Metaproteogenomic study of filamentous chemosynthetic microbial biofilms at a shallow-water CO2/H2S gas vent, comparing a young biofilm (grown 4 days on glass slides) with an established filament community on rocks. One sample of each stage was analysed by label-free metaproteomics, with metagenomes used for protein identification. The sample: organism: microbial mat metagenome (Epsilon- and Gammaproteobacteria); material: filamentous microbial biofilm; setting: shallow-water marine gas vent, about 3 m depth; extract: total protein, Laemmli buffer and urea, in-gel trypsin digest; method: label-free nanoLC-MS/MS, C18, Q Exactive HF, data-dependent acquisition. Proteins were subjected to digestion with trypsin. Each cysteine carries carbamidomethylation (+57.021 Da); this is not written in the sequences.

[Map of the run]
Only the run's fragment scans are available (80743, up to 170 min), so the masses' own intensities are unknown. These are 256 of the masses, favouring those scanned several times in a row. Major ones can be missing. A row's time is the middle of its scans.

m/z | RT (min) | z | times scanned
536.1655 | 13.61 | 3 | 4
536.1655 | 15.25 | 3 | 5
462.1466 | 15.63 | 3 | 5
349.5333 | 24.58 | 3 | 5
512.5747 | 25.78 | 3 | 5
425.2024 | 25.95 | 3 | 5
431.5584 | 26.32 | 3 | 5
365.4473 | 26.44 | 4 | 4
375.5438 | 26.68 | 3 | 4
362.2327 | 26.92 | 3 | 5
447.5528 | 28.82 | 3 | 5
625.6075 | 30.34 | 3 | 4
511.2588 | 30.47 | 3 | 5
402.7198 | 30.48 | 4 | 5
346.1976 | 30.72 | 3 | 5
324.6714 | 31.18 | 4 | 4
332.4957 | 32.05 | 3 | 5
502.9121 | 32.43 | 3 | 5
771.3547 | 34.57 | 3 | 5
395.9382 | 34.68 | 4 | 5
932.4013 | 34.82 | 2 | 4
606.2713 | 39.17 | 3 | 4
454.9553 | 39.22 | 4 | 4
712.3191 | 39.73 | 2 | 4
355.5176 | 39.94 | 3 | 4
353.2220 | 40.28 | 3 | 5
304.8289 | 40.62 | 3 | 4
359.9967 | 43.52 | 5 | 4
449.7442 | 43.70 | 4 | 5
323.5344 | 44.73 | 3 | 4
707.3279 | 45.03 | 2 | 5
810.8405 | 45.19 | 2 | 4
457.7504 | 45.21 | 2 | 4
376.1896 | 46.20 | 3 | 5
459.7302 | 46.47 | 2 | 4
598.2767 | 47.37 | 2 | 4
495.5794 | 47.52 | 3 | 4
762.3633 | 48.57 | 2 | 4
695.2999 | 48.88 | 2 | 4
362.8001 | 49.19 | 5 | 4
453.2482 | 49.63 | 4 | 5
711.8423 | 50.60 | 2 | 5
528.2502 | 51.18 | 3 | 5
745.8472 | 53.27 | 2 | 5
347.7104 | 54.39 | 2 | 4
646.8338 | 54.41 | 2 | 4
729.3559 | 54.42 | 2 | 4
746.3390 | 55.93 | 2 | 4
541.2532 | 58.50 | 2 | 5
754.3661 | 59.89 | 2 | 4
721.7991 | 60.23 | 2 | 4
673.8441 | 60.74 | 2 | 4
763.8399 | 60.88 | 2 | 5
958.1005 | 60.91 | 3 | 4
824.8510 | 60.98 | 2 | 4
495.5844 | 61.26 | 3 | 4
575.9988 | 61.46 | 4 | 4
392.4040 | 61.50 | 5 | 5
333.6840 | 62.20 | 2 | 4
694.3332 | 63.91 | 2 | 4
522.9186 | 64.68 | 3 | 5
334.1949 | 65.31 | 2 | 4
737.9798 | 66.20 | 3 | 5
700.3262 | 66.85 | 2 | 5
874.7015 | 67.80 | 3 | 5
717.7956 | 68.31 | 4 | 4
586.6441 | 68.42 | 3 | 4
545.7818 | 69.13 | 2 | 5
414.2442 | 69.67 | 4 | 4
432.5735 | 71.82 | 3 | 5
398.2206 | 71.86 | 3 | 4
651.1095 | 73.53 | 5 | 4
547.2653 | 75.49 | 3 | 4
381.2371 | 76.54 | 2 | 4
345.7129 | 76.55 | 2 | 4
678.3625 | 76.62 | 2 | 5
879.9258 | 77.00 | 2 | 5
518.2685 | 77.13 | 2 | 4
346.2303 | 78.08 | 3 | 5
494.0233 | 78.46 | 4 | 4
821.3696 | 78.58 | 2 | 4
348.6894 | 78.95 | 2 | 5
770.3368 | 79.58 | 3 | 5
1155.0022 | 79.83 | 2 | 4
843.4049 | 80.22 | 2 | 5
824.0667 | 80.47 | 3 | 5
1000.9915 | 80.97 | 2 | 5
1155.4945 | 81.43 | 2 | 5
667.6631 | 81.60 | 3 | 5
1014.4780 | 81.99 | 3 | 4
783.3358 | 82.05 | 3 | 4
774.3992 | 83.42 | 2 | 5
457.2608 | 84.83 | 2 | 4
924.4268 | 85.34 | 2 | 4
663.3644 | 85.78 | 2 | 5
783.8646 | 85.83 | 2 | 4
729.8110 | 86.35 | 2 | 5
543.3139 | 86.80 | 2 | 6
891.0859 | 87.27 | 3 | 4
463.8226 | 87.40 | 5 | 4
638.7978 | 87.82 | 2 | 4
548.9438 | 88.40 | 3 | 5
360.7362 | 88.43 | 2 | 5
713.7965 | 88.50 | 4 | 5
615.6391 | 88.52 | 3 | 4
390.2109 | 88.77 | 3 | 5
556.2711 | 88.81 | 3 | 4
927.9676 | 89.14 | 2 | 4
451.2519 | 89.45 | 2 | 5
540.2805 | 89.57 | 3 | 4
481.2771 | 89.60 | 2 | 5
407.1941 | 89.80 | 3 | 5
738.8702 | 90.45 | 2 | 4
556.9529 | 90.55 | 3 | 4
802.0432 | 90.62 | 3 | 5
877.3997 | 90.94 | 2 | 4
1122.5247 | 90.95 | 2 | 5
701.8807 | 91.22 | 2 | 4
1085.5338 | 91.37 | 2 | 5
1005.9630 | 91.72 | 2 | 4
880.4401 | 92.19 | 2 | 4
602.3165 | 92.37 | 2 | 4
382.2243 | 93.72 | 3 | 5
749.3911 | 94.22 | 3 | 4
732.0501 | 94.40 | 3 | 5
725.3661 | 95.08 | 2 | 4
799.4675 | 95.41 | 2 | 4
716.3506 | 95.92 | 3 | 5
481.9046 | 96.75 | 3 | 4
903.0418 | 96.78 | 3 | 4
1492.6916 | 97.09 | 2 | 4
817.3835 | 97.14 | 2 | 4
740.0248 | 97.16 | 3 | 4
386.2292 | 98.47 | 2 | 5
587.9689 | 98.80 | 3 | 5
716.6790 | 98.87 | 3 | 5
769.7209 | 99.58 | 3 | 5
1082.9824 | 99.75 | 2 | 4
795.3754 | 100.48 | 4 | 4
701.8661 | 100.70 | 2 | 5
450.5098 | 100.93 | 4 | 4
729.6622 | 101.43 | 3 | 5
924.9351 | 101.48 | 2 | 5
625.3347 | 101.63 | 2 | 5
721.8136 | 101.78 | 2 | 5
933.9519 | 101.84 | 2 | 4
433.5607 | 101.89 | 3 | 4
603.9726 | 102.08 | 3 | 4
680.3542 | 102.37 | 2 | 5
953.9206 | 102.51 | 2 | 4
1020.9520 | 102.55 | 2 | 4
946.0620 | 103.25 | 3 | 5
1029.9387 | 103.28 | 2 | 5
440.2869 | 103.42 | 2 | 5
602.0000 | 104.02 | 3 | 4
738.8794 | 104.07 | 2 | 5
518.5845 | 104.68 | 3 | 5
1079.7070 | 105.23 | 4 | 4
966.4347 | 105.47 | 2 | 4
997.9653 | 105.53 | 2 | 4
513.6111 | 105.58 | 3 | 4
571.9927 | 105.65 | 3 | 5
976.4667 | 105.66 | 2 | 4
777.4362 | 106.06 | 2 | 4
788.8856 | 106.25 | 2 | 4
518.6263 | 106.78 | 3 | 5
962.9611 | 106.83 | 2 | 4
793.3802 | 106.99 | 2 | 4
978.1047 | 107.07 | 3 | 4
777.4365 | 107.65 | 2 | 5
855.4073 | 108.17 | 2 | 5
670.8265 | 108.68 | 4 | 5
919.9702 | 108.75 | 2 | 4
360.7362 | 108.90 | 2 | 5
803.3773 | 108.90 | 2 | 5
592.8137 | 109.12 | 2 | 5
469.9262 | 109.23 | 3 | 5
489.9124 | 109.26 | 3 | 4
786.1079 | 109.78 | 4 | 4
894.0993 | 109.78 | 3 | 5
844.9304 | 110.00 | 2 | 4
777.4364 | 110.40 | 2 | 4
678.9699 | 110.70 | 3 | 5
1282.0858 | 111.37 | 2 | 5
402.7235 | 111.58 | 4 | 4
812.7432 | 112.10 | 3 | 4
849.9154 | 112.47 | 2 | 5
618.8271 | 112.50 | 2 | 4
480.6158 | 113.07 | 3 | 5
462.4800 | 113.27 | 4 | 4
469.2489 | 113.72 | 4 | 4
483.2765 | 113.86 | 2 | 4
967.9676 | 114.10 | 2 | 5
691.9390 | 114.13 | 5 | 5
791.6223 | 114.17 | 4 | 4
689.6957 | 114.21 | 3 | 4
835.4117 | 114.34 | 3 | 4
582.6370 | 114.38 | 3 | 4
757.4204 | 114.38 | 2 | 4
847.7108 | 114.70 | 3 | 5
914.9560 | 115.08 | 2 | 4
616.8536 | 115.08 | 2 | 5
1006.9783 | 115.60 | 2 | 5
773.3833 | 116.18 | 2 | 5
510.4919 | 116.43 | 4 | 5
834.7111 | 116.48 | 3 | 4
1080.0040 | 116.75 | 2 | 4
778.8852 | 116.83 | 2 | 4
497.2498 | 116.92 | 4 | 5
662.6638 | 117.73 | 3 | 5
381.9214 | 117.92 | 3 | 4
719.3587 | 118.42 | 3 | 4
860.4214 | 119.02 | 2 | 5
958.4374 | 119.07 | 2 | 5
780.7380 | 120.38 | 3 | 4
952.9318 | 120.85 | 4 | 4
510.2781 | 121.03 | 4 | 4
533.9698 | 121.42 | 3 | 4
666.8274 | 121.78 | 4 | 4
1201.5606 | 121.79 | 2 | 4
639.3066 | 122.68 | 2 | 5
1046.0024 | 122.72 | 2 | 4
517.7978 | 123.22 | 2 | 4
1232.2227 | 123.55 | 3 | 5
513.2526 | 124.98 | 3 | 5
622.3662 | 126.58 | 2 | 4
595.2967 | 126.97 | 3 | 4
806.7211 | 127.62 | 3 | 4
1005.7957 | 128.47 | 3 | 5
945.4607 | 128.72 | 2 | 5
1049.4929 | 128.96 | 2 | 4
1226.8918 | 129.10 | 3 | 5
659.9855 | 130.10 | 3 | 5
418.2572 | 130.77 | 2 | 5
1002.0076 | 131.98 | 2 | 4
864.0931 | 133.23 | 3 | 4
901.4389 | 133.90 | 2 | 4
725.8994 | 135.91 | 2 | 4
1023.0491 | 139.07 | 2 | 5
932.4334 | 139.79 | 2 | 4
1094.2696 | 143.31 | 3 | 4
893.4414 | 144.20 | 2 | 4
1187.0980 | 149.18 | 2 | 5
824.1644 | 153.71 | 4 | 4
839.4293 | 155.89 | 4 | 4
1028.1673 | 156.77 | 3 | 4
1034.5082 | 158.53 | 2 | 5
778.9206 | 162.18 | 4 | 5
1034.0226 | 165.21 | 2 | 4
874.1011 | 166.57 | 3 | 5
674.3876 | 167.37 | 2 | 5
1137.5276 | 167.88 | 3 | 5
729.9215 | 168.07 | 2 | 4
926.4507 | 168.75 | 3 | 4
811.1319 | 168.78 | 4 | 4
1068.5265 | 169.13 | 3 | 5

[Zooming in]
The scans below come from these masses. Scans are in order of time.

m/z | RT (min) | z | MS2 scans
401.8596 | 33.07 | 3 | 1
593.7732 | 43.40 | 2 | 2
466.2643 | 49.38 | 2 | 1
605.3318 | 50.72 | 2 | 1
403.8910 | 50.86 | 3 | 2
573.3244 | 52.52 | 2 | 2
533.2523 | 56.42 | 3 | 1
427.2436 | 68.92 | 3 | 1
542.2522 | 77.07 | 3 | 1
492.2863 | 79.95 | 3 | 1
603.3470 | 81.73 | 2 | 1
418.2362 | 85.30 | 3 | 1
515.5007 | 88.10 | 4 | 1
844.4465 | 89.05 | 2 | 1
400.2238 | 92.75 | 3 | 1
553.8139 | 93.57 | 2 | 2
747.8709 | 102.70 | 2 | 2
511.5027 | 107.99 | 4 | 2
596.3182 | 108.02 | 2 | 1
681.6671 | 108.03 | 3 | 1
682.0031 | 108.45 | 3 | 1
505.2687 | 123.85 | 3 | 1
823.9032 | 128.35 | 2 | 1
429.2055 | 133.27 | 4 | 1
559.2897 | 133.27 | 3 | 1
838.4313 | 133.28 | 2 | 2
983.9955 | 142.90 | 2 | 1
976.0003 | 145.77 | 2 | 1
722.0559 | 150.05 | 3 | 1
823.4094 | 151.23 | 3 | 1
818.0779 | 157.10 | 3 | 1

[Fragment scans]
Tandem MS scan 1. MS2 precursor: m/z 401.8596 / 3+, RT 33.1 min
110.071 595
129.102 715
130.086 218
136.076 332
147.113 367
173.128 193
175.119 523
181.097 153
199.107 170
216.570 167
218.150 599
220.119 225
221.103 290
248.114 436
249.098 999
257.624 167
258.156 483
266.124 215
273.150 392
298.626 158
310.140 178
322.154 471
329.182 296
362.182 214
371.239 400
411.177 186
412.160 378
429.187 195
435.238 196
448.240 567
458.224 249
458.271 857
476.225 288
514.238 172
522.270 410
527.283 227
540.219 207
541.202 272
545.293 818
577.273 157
Annotated peaks:
110.07  Imm-H
129.10  y1-H2O
130.09  y1-NH3
136.08  Imm-Y
147.11  y1
181.10  internal TP-H2O
199.11  internal TP
218.15  y2
248.11  b2-H2O
249.10  b2-NH3
266.12  b2
273.15  y5++
329.18  y3-H2O
411.18  b3-H2O
412.16  b3-NH3
429.19  b3
448.24  y4
527.28  y5-H2O
540.22  b4-H2O
541.20  b4-NH3
545.29  y5
Proposed sequence: QHYETPTEAK (0.99)

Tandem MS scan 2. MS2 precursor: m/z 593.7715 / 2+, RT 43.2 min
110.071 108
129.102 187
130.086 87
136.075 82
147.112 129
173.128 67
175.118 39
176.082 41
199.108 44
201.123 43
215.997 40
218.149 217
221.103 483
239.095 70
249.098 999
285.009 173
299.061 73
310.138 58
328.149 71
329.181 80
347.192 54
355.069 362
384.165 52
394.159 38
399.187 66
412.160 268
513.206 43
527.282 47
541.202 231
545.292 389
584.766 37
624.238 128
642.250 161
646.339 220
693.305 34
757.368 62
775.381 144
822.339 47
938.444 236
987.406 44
Against scan 1, this peptide measures about 17.03 Da lighter. Shared peaks include scan 1's y1, y2 and y5. Shifted by that mass: scan 1's b2 to 249.10, b3 to 412.16.
Annotated peaks:
110.07  Imm-H
129.10  y1-H2O
130.09  y1-NH3
136.08  Imm-Y
147.11  y1
199.11  internal TP
201.12  y2-NH3
218.15  y2
221.10  a2
249.10  b2
310.14  internal ETP-H2O
328.15  internal ETP
329.18  y3-H2O
347.19  y3
384.17  a3
394.16  internal YET
399.19  internal PTEA
412.16  b3
513.21  a4
527.28  y5-H2O
541.20  b4
545.29  y5
584.77  precursor-H2O++
624.24  b5-H2O
642.25  b5
646.34  y6
757.37  y7-H2O
775.38  y7
822.34  b7-H2O
938.44  y8
Proposed sequence: [-17.0265]-QHYETPTEAK (0.99)

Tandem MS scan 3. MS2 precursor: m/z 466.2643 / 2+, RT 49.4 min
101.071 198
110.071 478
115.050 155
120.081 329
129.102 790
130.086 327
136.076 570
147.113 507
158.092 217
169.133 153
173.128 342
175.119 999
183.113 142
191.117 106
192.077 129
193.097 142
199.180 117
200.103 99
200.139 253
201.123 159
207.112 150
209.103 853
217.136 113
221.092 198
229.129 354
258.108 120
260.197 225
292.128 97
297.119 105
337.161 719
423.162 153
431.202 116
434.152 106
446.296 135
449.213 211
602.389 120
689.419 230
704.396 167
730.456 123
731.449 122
Annotated peaks: -
Proposed sequence: no confident match

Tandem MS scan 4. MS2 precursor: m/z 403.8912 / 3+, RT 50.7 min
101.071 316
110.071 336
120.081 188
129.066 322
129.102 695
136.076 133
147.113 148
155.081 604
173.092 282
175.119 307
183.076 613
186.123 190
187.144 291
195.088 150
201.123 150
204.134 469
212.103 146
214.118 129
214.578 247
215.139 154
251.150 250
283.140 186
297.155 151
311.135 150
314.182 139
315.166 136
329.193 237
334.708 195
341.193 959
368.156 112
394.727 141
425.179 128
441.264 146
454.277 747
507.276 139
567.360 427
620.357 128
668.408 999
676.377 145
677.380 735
Annotated peaks:
101.07  internal AG-CO
110.07  Imm-H
129.07  internal AG
129.10  y1-H2O
147.11  y1
173.09  a2
183.08  b2-H2O
186.12  y2-H2O
187.14  internal TI-CO
195.09  internal HG
201.12  internal VT
204.13  y2
214.12  internal GGV
215.14  internal TI
251.15  internal LH
311.14  b4-H2O
315.17  internal GGVT
334.71  y6++
341.19  y3
368.16  b5-H2O
425.18  b6-H2O
441.26  y9++
454.28  y4
567.36  y5
668.41  y6
Proposed sequence: EAGAGGVTILHGK (0.50) or EAGAGGVTIIHGK (0.50)
The I/L forms fit the peaks equally well.

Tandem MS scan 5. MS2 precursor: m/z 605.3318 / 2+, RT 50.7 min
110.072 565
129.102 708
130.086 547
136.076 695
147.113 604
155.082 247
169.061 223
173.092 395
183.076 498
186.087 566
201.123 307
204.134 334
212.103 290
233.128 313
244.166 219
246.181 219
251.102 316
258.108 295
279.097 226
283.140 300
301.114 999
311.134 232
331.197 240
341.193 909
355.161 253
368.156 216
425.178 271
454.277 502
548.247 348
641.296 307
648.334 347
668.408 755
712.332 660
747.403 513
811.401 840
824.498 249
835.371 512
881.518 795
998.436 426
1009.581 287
Annotated peaks:
110.07  Imm-H
129.10  y1-H2O
130.09  y1-NH3
147.11  y1
173.09  a2
183.08  b2-H2O
186.09  internal GAG
201.12  internal VT
204.13  y2
258.11  b3
311.13  b4-H2O
341.19  y3
368.16  b5-H2O
425.18  b6-H2O
454.28  y4
668.41  y6
824.50  y8
881.52  y9
1009.58  y11
Proposed sequence: EAGAGGVTILHGK (0.50) or EAGAGGVTIIHGK (0.50)
The I/L forms fit the peaks equally well.

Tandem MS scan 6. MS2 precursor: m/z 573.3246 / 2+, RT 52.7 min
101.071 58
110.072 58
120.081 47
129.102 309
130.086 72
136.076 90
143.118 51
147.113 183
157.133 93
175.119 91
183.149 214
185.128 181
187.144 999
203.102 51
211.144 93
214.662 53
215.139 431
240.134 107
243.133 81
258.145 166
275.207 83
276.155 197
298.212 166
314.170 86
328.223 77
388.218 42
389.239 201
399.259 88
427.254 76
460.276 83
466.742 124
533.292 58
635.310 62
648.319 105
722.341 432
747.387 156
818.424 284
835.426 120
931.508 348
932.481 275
Annotated peaks:
129.10  y1-H2O
130.09  y1-NH3
147.11  y1
157.13  internal LA-CO
185.13  internal LA
187.14  a2
215.14  b2
258.15  y2-H2O
276.16  y2
298.21  internal ILA
328.22  b3
399.26  b4
533.29  y4
648.32  y5
747.39  y6
818.42  y7
931.51  y8
Proposed sequence: TILAVDEKEK (0.99)

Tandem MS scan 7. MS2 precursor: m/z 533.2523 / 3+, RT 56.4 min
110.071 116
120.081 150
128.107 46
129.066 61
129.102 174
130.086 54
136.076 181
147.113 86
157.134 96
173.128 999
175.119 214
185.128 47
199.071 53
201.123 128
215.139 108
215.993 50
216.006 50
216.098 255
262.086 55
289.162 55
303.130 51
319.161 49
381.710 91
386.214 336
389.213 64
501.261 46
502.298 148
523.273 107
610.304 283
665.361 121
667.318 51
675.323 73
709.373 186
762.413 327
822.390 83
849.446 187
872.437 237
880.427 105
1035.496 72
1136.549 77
Annotated peaks:
110.07  Imm-H
136.08  Imm-Y
173.13  a2
175.12  y1
201.12  b2
262.09  internal GGM[+15.9949]
289.16  y3
386.21  y4
523.27  y5
610.30  y6
709.37  y7
872.44  y8
1035.50  y9
1136.55  y10
Proposed sequence: SIGGM[+15.9949]TYYVSHPGGR (0.99)

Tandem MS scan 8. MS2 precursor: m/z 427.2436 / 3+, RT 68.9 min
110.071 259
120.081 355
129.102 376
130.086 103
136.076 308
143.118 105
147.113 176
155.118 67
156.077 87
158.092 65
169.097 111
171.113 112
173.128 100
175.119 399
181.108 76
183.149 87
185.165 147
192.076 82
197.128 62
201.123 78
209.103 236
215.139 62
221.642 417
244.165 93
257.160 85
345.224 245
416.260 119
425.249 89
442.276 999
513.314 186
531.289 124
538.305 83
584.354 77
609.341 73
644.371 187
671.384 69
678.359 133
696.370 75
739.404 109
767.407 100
Annotated peaks:
120.08  Imm-F
136.08  Imm-Y
143.12  internal AV-CO
158.09  y1-NH3
169.10  internal AP
171.11  internal AV
175.12  y1
221.64  y4++
257.16  y5++
345.22  y3
425.25  y4-NH3
442.28  y4
513.31  y5
538.31  b4
584.35  y6
609.34  b5
671.38  y7
678.36  b6-H2O
696.37  b6
767.41  b7
Proposed sequence: KVYFASAAPAVR (0.99)

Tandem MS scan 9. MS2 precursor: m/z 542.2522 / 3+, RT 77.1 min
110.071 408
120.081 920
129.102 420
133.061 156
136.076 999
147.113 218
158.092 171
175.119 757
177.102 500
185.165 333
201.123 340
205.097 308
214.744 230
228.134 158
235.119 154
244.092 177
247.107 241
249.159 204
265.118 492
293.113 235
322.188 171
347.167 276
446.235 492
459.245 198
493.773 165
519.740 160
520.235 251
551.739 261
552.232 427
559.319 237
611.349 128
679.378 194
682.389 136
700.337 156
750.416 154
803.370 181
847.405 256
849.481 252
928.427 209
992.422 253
Annotated peaks:
110.07  Imm-H
120.08  Imm-F
136.08  Imm-Y
158.09  y1-NH3
175.12  y1
228.13  internal VQ
244.09  internal QD
265.12  a2
293.11  b2
322.19  y2
459.25  y3
551.74  y9-H2O++
552.23  y9-NH3++
928.43  y8-CH4SO
992.42  y8
Proposed sequence: EYIVQDGDVM[+15.9949]HFR (0.90)

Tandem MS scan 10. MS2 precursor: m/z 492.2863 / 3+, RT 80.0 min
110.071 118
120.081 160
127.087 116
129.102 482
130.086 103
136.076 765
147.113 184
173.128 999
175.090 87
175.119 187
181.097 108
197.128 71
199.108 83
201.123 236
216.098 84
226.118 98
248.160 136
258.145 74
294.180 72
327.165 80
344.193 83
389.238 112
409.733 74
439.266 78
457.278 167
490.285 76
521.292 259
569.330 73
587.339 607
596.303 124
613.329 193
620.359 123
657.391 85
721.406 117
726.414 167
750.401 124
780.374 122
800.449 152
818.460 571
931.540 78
Annotated peaks:
129.10  y1-H2O
130.09  y1-NH3
147.11  y1
173.13  a2
181.10  internal PT-H2O
199.11  internal PT
201.12  b2
216.10  internal TN
248.16  y2
344.19  internal TNK
409.73  y8++
457.28  internal LTNK
521.29  y5
587.34  y11++
620.36  y6
657.39  b6
721.41  y7
800.45  y8-H2O
818.46  y8
931.54  y9
Proposed sequence: SLTNKLPTVSSVTK (0.99)

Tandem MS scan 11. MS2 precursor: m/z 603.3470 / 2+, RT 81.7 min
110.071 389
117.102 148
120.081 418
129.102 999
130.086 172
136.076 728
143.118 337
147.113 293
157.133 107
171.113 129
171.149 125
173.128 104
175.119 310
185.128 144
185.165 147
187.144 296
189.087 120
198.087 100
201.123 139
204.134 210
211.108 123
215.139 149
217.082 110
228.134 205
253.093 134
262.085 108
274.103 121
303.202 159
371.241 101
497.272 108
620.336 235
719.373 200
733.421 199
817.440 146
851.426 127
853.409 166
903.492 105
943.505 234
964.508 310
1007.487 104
Annotated peaks:
120.08  Imm-F
129.10  y1-H2O
130.09  y1-NH3
147.11  y1
204.13  y2
303.20  y3
371.24  b3-H2O
817.44  y8
903.49  b8
964.51  y9
Proposed sequence: KLFGTQIDVGK (0.99)

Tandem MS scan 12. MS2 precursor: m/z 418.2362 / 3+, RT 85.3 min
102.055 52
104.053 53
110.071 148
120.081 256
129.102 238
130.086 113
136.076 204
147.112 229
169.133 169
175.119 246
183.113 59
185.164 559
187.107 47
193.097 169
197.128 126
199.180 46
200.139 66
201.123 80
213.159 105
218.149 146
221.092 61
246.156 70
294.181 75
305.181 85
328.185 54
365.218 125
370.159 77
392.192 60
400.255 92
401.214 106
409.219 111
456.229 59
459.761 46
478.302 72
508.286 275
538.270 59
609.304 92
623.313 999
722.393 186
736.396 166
Annotated peaks:
102.06  Imm-E
110.07  Imm-H
136.08  Imm-Y
175.12  y1
193.10  a2
221.09  b2
401.21  y3
459.76  y8++
538.27  y4
609.30  y5
722.39  y6
Proposed sequence: GYIPVLAHPER with an M+1 precursor (0.99)

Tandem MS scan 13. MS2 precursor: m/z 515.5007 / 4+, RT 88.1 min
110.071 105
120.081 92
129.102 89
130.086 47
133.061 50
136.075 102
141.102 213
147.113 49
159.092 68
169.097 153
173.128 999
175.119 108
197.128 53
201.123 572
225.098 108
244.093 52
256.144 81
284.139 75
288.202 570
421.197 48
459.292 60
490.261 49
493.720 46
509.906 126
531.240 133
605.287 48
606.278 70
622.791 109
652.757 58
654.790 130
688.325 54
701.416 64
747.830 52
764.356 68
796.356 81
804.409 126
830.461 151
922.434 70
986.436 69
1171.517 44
Annotated peaks:
110.07  Imm-H
141.10  internal PA-CO
159.09  Imm-W
169.10  internal PA
173.13  a2
175.12  y1
197.13  internal VP
201.12  b2
256.14  internal PW-CO
284.14  internal PW
288.20  y2
421.20  internal PWH
490.26  y4
493.72  y8++
531.24  y13+++
605.29  y5
606.28  internal PWHNA
622.79  y11-CH4SO++
654.79  y11++
688.33  y6-CH4SO
747.83  y12++
764.36  y13-CH4SO++
796.36  y13++
922.43  y8-CH4SO
986.44  y8
1171.52  y10
Proposed sequence: SLVPAPWHNAPHM[+15.9949]DSDLR (0.99)

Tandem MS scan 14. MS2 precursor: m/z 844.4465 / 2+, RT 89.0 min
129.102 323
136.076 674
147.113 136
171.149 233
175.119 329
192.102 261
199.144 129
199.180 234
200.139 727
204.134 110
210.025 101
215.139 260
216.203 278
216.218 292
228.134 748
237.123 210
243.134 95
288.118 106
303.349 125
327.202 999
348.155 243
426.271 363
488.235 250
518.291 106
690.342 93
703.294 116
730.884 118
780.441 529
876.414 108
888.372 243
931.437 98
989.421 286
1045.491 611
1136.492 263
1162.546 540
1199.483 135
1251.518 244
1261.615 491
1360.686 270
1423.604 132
Annotated peaks:
129.10  y1-H2O
147.11  y1
171.15  internal VV-CO
199.14  internal VV
200.14  a2
204.13  y2
228.13  b2
327.20  b3
426.27  b4
518.29  y5
690.34  y7
876.41  y8
1162.55  y11
1261.62  y12
1360.69  y13
Proposed sequence: NIVVVGTQWGDEGKGK with an M+1 precursor (0.99)

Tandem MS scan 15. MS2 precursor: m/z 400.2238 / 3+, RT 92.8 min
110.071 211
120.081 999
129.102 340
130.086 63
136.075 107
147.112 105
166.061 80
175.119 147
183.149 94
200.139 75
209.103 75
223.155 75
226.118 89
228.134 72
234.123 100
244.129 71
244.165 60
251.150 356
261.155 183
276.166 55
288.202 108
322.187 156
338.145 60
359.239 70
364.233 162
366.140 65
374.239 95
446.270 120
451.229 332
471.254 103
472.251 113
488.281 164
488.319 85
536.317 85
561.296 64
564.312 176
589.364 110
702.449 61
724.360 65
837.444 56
Annotated peaks:
110.07  Imm-H
120.08  Imm-F
129.10  y1-H2O
130.09  y1-NH3
147.11  y1
200.14  internal NL-CO
209.10  internal HA
223.16  a2
226.12  b4++
228.13  internal NL
244.13  y2-NH3
251.15  b2
261.16  y2
322.19  b3
338.15  internal HAE
374.24  y3
451.23  b4
471.25  y4-NH3
488.28  y4
536.32  a5
564.31  b5
Proposed sequence: IHAELFNLNK (0.99)

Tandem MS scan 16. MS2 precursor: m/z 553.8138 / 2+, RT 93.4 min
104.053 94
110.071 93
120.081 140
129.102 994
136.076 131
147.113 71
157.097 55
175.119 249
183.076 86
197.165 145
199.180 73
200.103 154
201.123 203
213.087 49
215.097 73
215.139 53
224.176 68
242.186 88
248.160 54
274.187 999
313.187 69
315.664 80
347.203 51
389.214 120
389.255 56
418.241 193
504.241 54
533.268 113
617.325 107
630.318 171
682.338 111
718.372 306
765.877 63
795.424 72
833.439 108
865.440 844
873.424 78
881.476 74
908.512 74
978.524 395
Annotated peaks:
120.08  Imm-F
175.12  y1
215.14  internal TL
224.18  b2-H2O
242.19  b2
274.19  y2
389.21  y3
389.26  b3
504.24  y4
617.33  y5
718.37  y6
833.44  b7
865.44  y7
978.52  y8
Proposed sequence: KLFTLDDVR (0.99)

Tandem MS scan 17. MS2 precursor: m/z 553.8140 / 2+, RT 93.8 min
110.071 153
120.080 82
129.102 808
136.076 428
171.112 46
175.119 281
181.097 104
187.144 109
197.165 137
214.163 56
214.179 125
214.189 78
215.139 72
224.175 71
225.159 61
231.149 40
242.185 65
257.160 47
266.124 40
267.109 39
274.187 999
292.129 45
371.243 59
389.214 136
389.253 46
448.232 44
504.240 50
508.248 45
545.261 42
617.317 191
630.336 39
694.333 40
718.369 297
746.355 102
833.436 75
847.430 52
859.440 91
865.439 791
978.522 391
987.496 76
The same precursor as scan 16 and at about the same time. Recurring here: that scan's y1, y2, y3, y4, y5, y6, y7 and y8.
Annotated peaks:
120.08  Imm-F
175.12  y1
187.14  internal TL-CO
214.19  a2
215.14  internal TL
224.18  b2-H2O
225.16  b2-NH3
242.19  b2
257.16  y2-NH3
274.19  y2
371.24  b3-H2O
389.21  y3
389.25  b3
504.24  y4
617.32  y5
718.37  y6
833.44  b7
847.43  y7-H2O
865.44  y7
978.52  y8
Proposed sequence: KLFTLDDVR (0.99)

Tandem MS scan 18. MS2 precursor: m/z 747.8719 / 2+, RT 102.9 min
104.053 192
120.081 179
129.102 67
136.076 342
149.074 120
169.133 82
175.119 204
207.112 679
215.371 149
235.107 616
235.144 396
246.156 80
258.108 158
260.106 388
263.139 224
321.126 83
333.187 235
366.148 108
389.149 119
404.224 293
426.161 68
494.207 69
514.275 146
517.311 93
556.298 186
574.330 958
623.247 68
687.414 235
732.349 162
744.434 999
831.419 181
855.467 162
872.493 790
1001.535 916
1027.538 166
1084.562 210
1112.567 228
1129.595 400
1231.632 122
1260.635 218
Annotated peaks: -
Proposed sequence: none found

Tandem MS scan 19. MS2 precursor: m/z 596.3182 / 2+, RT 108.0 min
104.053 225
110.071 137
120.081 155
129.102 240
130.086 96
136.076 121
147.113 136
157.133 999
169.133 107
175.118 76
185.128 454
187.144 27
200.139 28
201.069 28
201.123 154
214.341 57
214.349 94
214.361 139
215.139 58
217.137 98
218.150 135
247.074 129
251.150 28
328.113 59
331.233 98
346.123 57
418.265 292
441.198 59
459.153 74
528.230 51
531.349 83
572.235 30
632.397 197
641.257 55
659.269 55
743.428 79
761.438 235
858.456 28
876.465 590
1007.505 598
Annotated peaks:
104.05  Imm-M
129.10  y1-H2O
130.09  y1-NH3
147.11  y1
157.13  a2
185.13  b2
187.14  internal TI-CO
200.14  y2-H2O
201.12  y2-NH3
215.14  internal TI
218.15  y2
247.07  internal MD
328.11  internal DET-H2O
331.23  y3
346.12  internal DET
418.27  y4
531.35  y5
632.40  y6
743.43  y7-H2O
761.44  y7
858.46  y8-H2O
876.47  y8
1007.51  y9
Proposed sequence: ALMDETISLAK (0.99)

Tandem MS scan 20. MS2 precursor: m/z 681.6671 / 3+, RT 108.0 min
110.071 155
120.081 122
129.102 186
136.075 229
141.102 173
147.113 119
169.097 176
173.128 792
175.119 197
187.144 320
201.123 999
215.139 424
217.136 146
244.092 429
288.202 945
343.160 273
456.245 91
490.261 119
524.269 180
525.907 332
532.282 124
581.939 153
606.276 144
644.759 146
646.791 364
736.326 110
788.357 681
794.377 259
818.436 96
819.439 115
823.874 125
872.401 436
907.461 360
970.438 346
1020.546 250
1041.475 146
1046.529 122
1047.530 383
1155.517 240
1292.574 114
Compared with scan 13, this peptide measures about 15.99 Da lighter. Recurring here: scan 13's b2, y1, y2 and y4. Shifted by that mass, divided by the ion's charge: that scan's y8 to 970.44, y10 to 1155.52, y11++ to 646.79, y13++ to 788.36.
Annotated peaks:
110.07  Imm-H
141.10  internal PA-CO
169.10  internal PA
173.13  a2
175.12  y1
201.12  b2
288.20  y2
490.26  y4
581.94  y15+++
606.28  internal PWHNA
646.79  y11++
736.33  y6
788.36  y13++
823.87  y14++
872.40  y15++
970.44  y8
1041.48  y9
1155.52  y10
1292.57  y11
Proposed sequence: SLVPAPWHNAPHMDSDLR (0.99)

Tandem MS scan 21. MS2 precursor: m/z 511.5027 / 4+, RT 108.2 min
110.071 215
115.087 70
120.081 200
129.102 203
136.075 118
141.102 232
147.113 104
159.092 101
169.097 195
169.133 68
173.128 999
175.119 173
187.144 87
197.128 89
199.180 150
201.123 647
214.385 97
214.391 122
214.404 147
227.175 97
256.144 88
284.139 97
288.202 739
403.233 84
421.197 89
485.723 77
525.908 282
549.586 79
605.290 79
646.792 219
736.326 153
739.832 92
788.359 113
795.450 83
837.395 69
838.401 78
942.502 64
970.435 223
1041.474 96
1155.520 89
The same neutral mass as scan 20, in a different charge state and at about the same time. Shared peaks include scan 20's y1, y2, y6, y8, y9, y10, y11++ and y13++.
Annotated peaks:
110.07  Imm-H
141.10  internal PA-CO
159.09  Imm-W
169.10  internal PA
169.13  internal VP-CO
173.13  a2
175.12  y1
197.13  internal VP
201.12  b2
256.14  internal PW-CO
284.14  internal PW
288.20  y2
403.23  y3
421.20  internal PWH
485.72  y8++
525.91  y13+++
549.59  y14+++
605.29  y5
646.79  y11++
736.33  y6
739.83  y12++
788.36  y13++
970.44  y8
1041.47  y9
1155.52  y10
Proposed sequence: SLVPAPWHNAPHMDSDLR (0.99)

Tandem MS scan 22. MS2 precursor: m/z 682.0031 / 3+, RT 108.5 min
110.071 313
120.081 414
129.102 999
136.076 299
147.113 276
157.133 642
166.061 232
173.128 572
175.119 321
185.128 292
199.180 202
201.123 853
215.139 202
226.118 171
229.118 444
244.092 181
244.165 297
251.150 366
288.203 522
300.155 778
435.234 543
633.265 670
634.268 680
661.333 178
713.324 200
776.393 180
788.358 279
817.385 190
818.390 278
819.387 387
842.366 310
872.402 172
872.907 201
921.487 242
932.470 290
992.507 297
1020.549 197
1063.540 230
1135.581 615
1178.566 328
Annotated peaks:
110.07  Imm-H
173.13  a2
175.12  y1
201.12  b2
288.20  y2
788.36  y13++
872.40  y15++
872.91  y15++ iso1
Proposed sequence: SLVPAPWHNAPHMDSDLR with an M+1 precursor (0.65)

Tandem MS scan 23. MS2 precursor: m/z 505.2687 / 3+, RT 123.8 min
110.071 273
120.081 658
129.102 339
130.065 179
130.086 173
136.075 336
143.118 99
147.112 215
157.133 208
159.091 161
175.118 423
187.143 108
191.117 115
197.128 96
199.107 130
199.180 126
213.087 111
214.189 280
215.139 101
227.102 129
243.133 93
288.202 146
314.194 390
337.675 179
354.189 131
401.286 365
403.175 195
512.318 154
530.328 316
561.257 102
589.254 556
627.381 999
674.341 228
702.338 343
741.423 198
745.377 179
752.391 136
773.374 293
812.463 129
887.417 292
Annotated peaks: -
Proposed sequence: not identified

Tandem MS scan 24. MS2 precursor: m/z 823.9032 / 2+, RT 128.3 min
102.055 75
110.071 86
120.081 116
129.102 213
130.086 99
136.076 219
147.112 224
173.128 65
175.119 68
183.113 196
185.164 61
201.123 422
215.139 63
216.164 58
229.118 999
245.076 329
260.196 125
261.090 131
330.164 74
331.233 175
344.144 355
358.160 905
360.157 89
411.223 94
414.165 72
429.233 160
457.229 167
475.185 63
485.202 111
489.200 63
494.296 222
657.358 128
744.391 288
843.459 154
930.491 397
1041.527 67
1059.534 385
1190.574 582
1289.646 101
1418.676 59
Annotated peaks: -
Proposed sequence: not identified

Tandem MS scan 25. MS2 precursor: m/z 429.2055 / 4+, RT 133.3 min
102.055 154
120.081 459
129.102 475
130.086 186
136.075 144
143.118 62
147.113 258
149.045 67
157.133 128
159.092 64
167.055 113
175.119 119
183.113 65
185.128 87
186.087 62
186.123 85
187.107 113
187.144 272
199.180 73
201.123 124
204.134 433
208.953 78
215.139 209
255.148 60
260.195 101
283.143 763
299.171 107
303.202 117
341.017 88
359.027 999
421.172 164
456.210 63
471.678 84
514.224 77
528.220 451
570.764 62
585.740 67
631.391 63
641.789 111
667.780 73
Annotated peaks:
102.06  Imm-E
120.08  Imm-F
129.10  y1-H2O
130.09  y1-NH3
147.11  y1
157.13  a2
185.13  b2
186.12  y2-H2O
187.11  y2-NH3
204.13  y2
299.17  b3
303.20  y3
Proposed sequence: IANFEIDVDINEVGK and a calcium ion in place of two protons (+37.947 Da), position not fixed by the fragments (0.40)

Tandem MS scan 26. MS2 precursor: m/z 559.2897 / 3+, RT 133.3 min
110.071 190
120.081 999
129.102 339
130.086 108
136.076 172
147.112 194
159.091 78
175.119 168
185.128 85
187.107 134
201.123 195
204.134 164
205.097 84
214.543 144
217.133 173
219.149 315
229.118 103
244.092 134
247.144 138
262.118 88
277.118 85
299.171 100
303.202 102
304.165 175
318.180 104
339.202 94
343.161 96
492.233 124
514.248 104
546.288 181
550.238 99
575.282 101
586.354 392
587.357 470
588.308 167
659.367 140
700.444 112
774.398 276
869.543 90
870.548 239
Annotated peaks:
120.08  Imm-F
129.10  y1-H2O
130.09  y1-NH3
147.11  y1
185.13  b2
187.11  y2-NH3
204.13  y2
299.17  b3
303.20  y3
343.16  internal DIN
546.29  y5
575.28  b5
659.37  y6
774.40  y7
Proposed sequence: IANFEIDVDINEVGK (0.99)

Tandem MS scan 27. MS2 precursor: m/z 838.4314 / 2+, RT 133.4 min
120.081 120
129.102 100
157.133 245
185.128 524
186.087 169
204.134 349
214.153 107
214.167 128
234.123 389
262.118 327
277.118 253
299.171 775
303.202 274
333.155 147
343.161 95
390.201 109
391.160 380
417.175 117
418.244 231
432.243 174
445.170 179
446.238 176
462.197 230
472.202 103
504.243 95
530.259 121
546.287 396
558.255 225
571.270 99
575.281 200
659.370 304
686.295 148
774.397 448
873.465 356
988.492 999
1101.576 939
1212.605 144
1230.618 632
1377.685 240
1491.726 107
Same neutral mass as scan 26, at another charge and at about the same time. Recurring here: scan 26's b2, b3, b5, y2, y3, y5, y6 and y7.
Annotated peaks:
120.08  Imm-F
129.10  y1-H2O
157.13  a2
185.13  b2
186.09  internal AN
204.13  y2
234.12  internal NF-CO
262.12  internal NF
277.12  internal FE
299.17  b3
303.20  y3
333.16  internal ANF
343.16  internal DIN
390.20  internal FEI
391.16  internal NFE
418.24  a4
432.24  y4
446.24  b4
462.20  internal ANFE
472.20  internal DINE
504.24  internal NFEI
546.29  y5
558.26  b5-NH3
575.28  b5
659.37  y6
774.40  y7
873.47  y8
988.49  y9
1101.58  y10
1212.61  y11-H2O
1230.62  y11
1377.69  y12
1491.73  y13
Proposed sequence: IANFEIDVDINEVGK (0.99)

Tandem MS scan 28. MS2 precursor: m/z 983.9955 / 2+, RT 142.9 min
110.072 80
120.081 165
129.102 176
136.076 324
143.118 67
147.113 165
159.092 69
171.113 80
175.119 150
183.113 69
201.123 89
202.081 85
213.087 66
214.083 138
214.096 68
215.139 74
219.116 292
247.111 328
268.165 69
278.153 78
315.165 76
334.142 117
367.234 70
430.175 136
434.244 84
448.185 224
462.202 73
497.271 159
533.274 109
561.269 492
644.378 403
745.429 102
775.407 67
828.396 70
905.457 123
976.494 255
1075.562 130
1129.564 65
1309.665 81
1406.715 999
Annotated peaks:
120.08  Imm-F
129.10  y1-H2O
143.12  internal VA-CO
147.11  y1
171.11  internal VA
183.11  b2-CH4SO
202.08  internal SN
219.12  a2
247.11  b2
268.17  internal PLG
278.15  y2
315.17  internal SNL
334.14  b3
367.23  internal PLGV
430.18  b4-H2O
434.24  y4
448.19  b4
497.27  b5-CH4SO
533.27  a5
561.27  b5
644.38  y6
745.43  y7
905.46  y8
976.49  y9
1075.56  y10
1309.67  y12
1406.72  y13
Proposed sequence: M[+15.9949]VSNLPSFVACTPLGVMK (0.99)

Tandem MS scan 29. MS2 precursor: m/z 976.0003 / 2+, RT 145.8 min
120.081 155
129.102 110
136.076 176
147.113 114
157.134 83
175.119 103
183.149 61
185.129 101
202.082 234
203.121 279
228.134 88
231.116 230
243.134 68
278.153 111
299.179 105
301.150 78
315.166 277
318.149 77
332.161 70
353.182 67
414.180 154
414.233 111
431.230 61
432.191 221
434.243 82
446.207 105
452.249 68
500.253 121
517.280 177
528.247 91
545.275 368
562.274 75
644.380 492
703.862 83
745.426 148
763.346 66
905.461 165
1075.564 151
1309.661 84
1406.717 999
Against scan 28, this peptide measures about 15.99 Da lighter. The peaks in common include that scan's y2, y4, y6, y7, y8, y10, y12 and y13. Moved by the same mass: that scan's b2 to 231.12, b3 to 318.15, b4 to 432.19, b5 to 545.28.
Annotated peaks:
120.08  Imm-F
129.10  y1-H2O
147.11  y1
202.08  internal SN
203.12  a2
228.13  internal NL
231.12  b2
278.15  y2
301.15  internal VSN
315.17  internal SNL
318.15  b3
332.16  internal PSF
414.18  b4-H2O
414.23  internal VSNL
431.23  internal PSFV
432.19  b4
434.24  y4
517.28  a5
528.25  b5-NH3
545.28  b5
644.38  y6
703.86  y13++
745.43  y7
905.46  y8
1075.56  y10
1309.66  y12
1406.72  y13
Proposed sequence: MVSNLPSFVACTPLGVMK (0.99)

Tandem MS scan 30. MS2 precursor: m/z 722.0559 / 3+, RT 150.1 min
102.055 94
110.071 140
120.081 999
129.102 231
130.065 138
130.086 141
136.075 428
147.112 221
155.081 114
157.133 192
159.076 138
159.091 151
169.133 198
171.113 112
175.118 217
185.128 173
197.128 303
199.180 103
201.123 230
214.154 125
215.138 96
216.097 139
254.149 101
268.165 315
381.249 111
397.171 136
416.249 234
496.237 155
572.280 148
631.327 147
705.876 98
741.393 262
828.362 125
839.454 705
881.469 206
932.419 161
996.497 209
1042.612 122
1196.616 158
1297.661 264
Annotated peaks:
110.07  Imm-H
159.08  b2
159.09  Imm-W
175.12  y1
216.10  internal TGG
268.17  internal GLP
381.25  internal LPVA
631.33  y5
705.88  y12++
741.39  y13++
839.45  y15++
881.47  y7
996.50  y8
1196.62  y10
1297.66  y11
Proposed sequence: ASTGGLPVALTTVDHLVNWGR (0.99)

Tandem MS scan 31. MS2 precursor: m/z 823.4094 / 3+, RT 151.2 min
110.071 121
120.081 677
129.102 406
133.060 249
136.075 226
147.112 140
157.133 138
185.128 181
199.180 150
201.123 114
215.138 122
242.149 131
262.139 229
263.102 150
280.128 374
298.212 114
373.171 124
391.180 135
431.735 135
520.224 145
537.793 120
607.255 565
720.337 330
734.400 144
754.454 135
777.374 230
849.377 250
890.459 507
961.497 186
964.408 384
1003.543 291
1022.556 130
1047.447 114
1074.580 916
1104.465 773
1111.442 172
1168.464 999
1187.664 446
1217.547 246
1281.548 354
Annotated peaks: -
Proposed sequence: no peptide assigned

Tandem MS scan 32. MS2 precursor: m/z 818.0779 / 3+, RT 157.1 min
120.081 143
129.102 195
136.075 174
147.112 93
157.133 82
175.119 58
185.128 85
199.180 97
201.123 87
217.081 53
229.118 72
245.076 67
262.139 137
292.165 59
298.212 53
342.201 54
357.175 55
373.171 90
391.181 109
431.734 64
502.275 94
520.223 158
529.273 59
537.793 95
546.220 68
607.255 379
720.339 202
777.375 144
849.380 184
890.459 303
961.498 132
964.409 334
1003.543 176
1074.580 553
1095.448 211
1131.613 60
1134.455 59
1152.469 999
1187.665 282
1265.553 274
Annotated peaks: -
Proposed sequence: no confident match

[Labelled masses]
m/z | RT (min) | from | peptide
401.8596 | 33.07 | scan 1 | QHYETPTEAK
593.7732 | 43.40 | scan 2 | [-17.0265]-QHYETPTEAK
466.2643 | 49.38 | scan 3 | not assigned
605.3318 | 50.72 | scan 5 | EAGAGGVTILHGK (I or L uncertain)
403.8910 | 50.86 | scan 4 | EAGAGGVTILHGK (I or L uncertain)
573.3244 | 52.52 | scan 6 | TILAVDEKEK
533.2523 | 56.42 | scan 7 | SIGGM[+15.9949]TYYVSHPGGR
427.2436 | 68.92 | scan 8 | KVYFASAAPAVR
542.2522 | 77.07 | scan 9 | EYIVQDGDVM[+15.9949]HFR
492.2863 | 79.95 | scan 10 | SLTNKLPTVSSVTK
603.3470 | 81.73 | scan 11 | KLFGTQIDVGK
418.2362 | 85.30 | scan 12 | GYIPVLAHPER with an M+1 precursor
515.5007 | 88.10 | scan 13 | SLVPAPWHNAPHM[+15.9949]DSDLR
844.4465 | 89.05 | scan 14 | NIVVVGTQWGDEGKGK with an M+1 precursor
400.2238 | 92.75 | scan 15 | IHAELFNLNK
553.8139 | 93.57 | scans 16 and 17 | KLFTLDDVR
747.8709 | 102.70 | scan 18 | not assigned
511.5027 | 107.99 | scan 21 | SLVPAPWHNAPHMDSDLR
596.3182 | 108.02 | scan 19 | ALMDETISLAK
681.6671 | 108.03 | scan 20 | SLVPAPWHNAPHMDSDLR
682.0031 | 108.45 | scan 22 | SLVPAPWHNAPHMDSDLR with an M+1 precursor (uncertain)
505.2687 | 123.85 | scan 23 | not assigned
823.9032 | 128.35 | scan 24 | not assigned
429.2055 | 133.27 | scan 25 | IANFEIDVDINEVGK plus a calcium ion in place of two protons (+37.947 Da), site not determined (only a guess)
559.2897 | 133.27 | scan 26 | IANFEIDVDINEVGK
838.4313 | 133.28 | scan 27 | IANFEIDVDINEVGK
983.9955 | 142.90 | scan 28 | M[+15.9949]VSNLPSFVACTPLGVMK
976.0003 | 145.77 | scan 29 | MVSNLPSFVACTPLGVMK
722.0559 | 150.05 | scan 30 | ASTGGLPVALTTVDHLVNWGR
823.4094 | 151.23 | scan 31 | not assigned
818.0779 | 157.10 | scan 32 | not assigned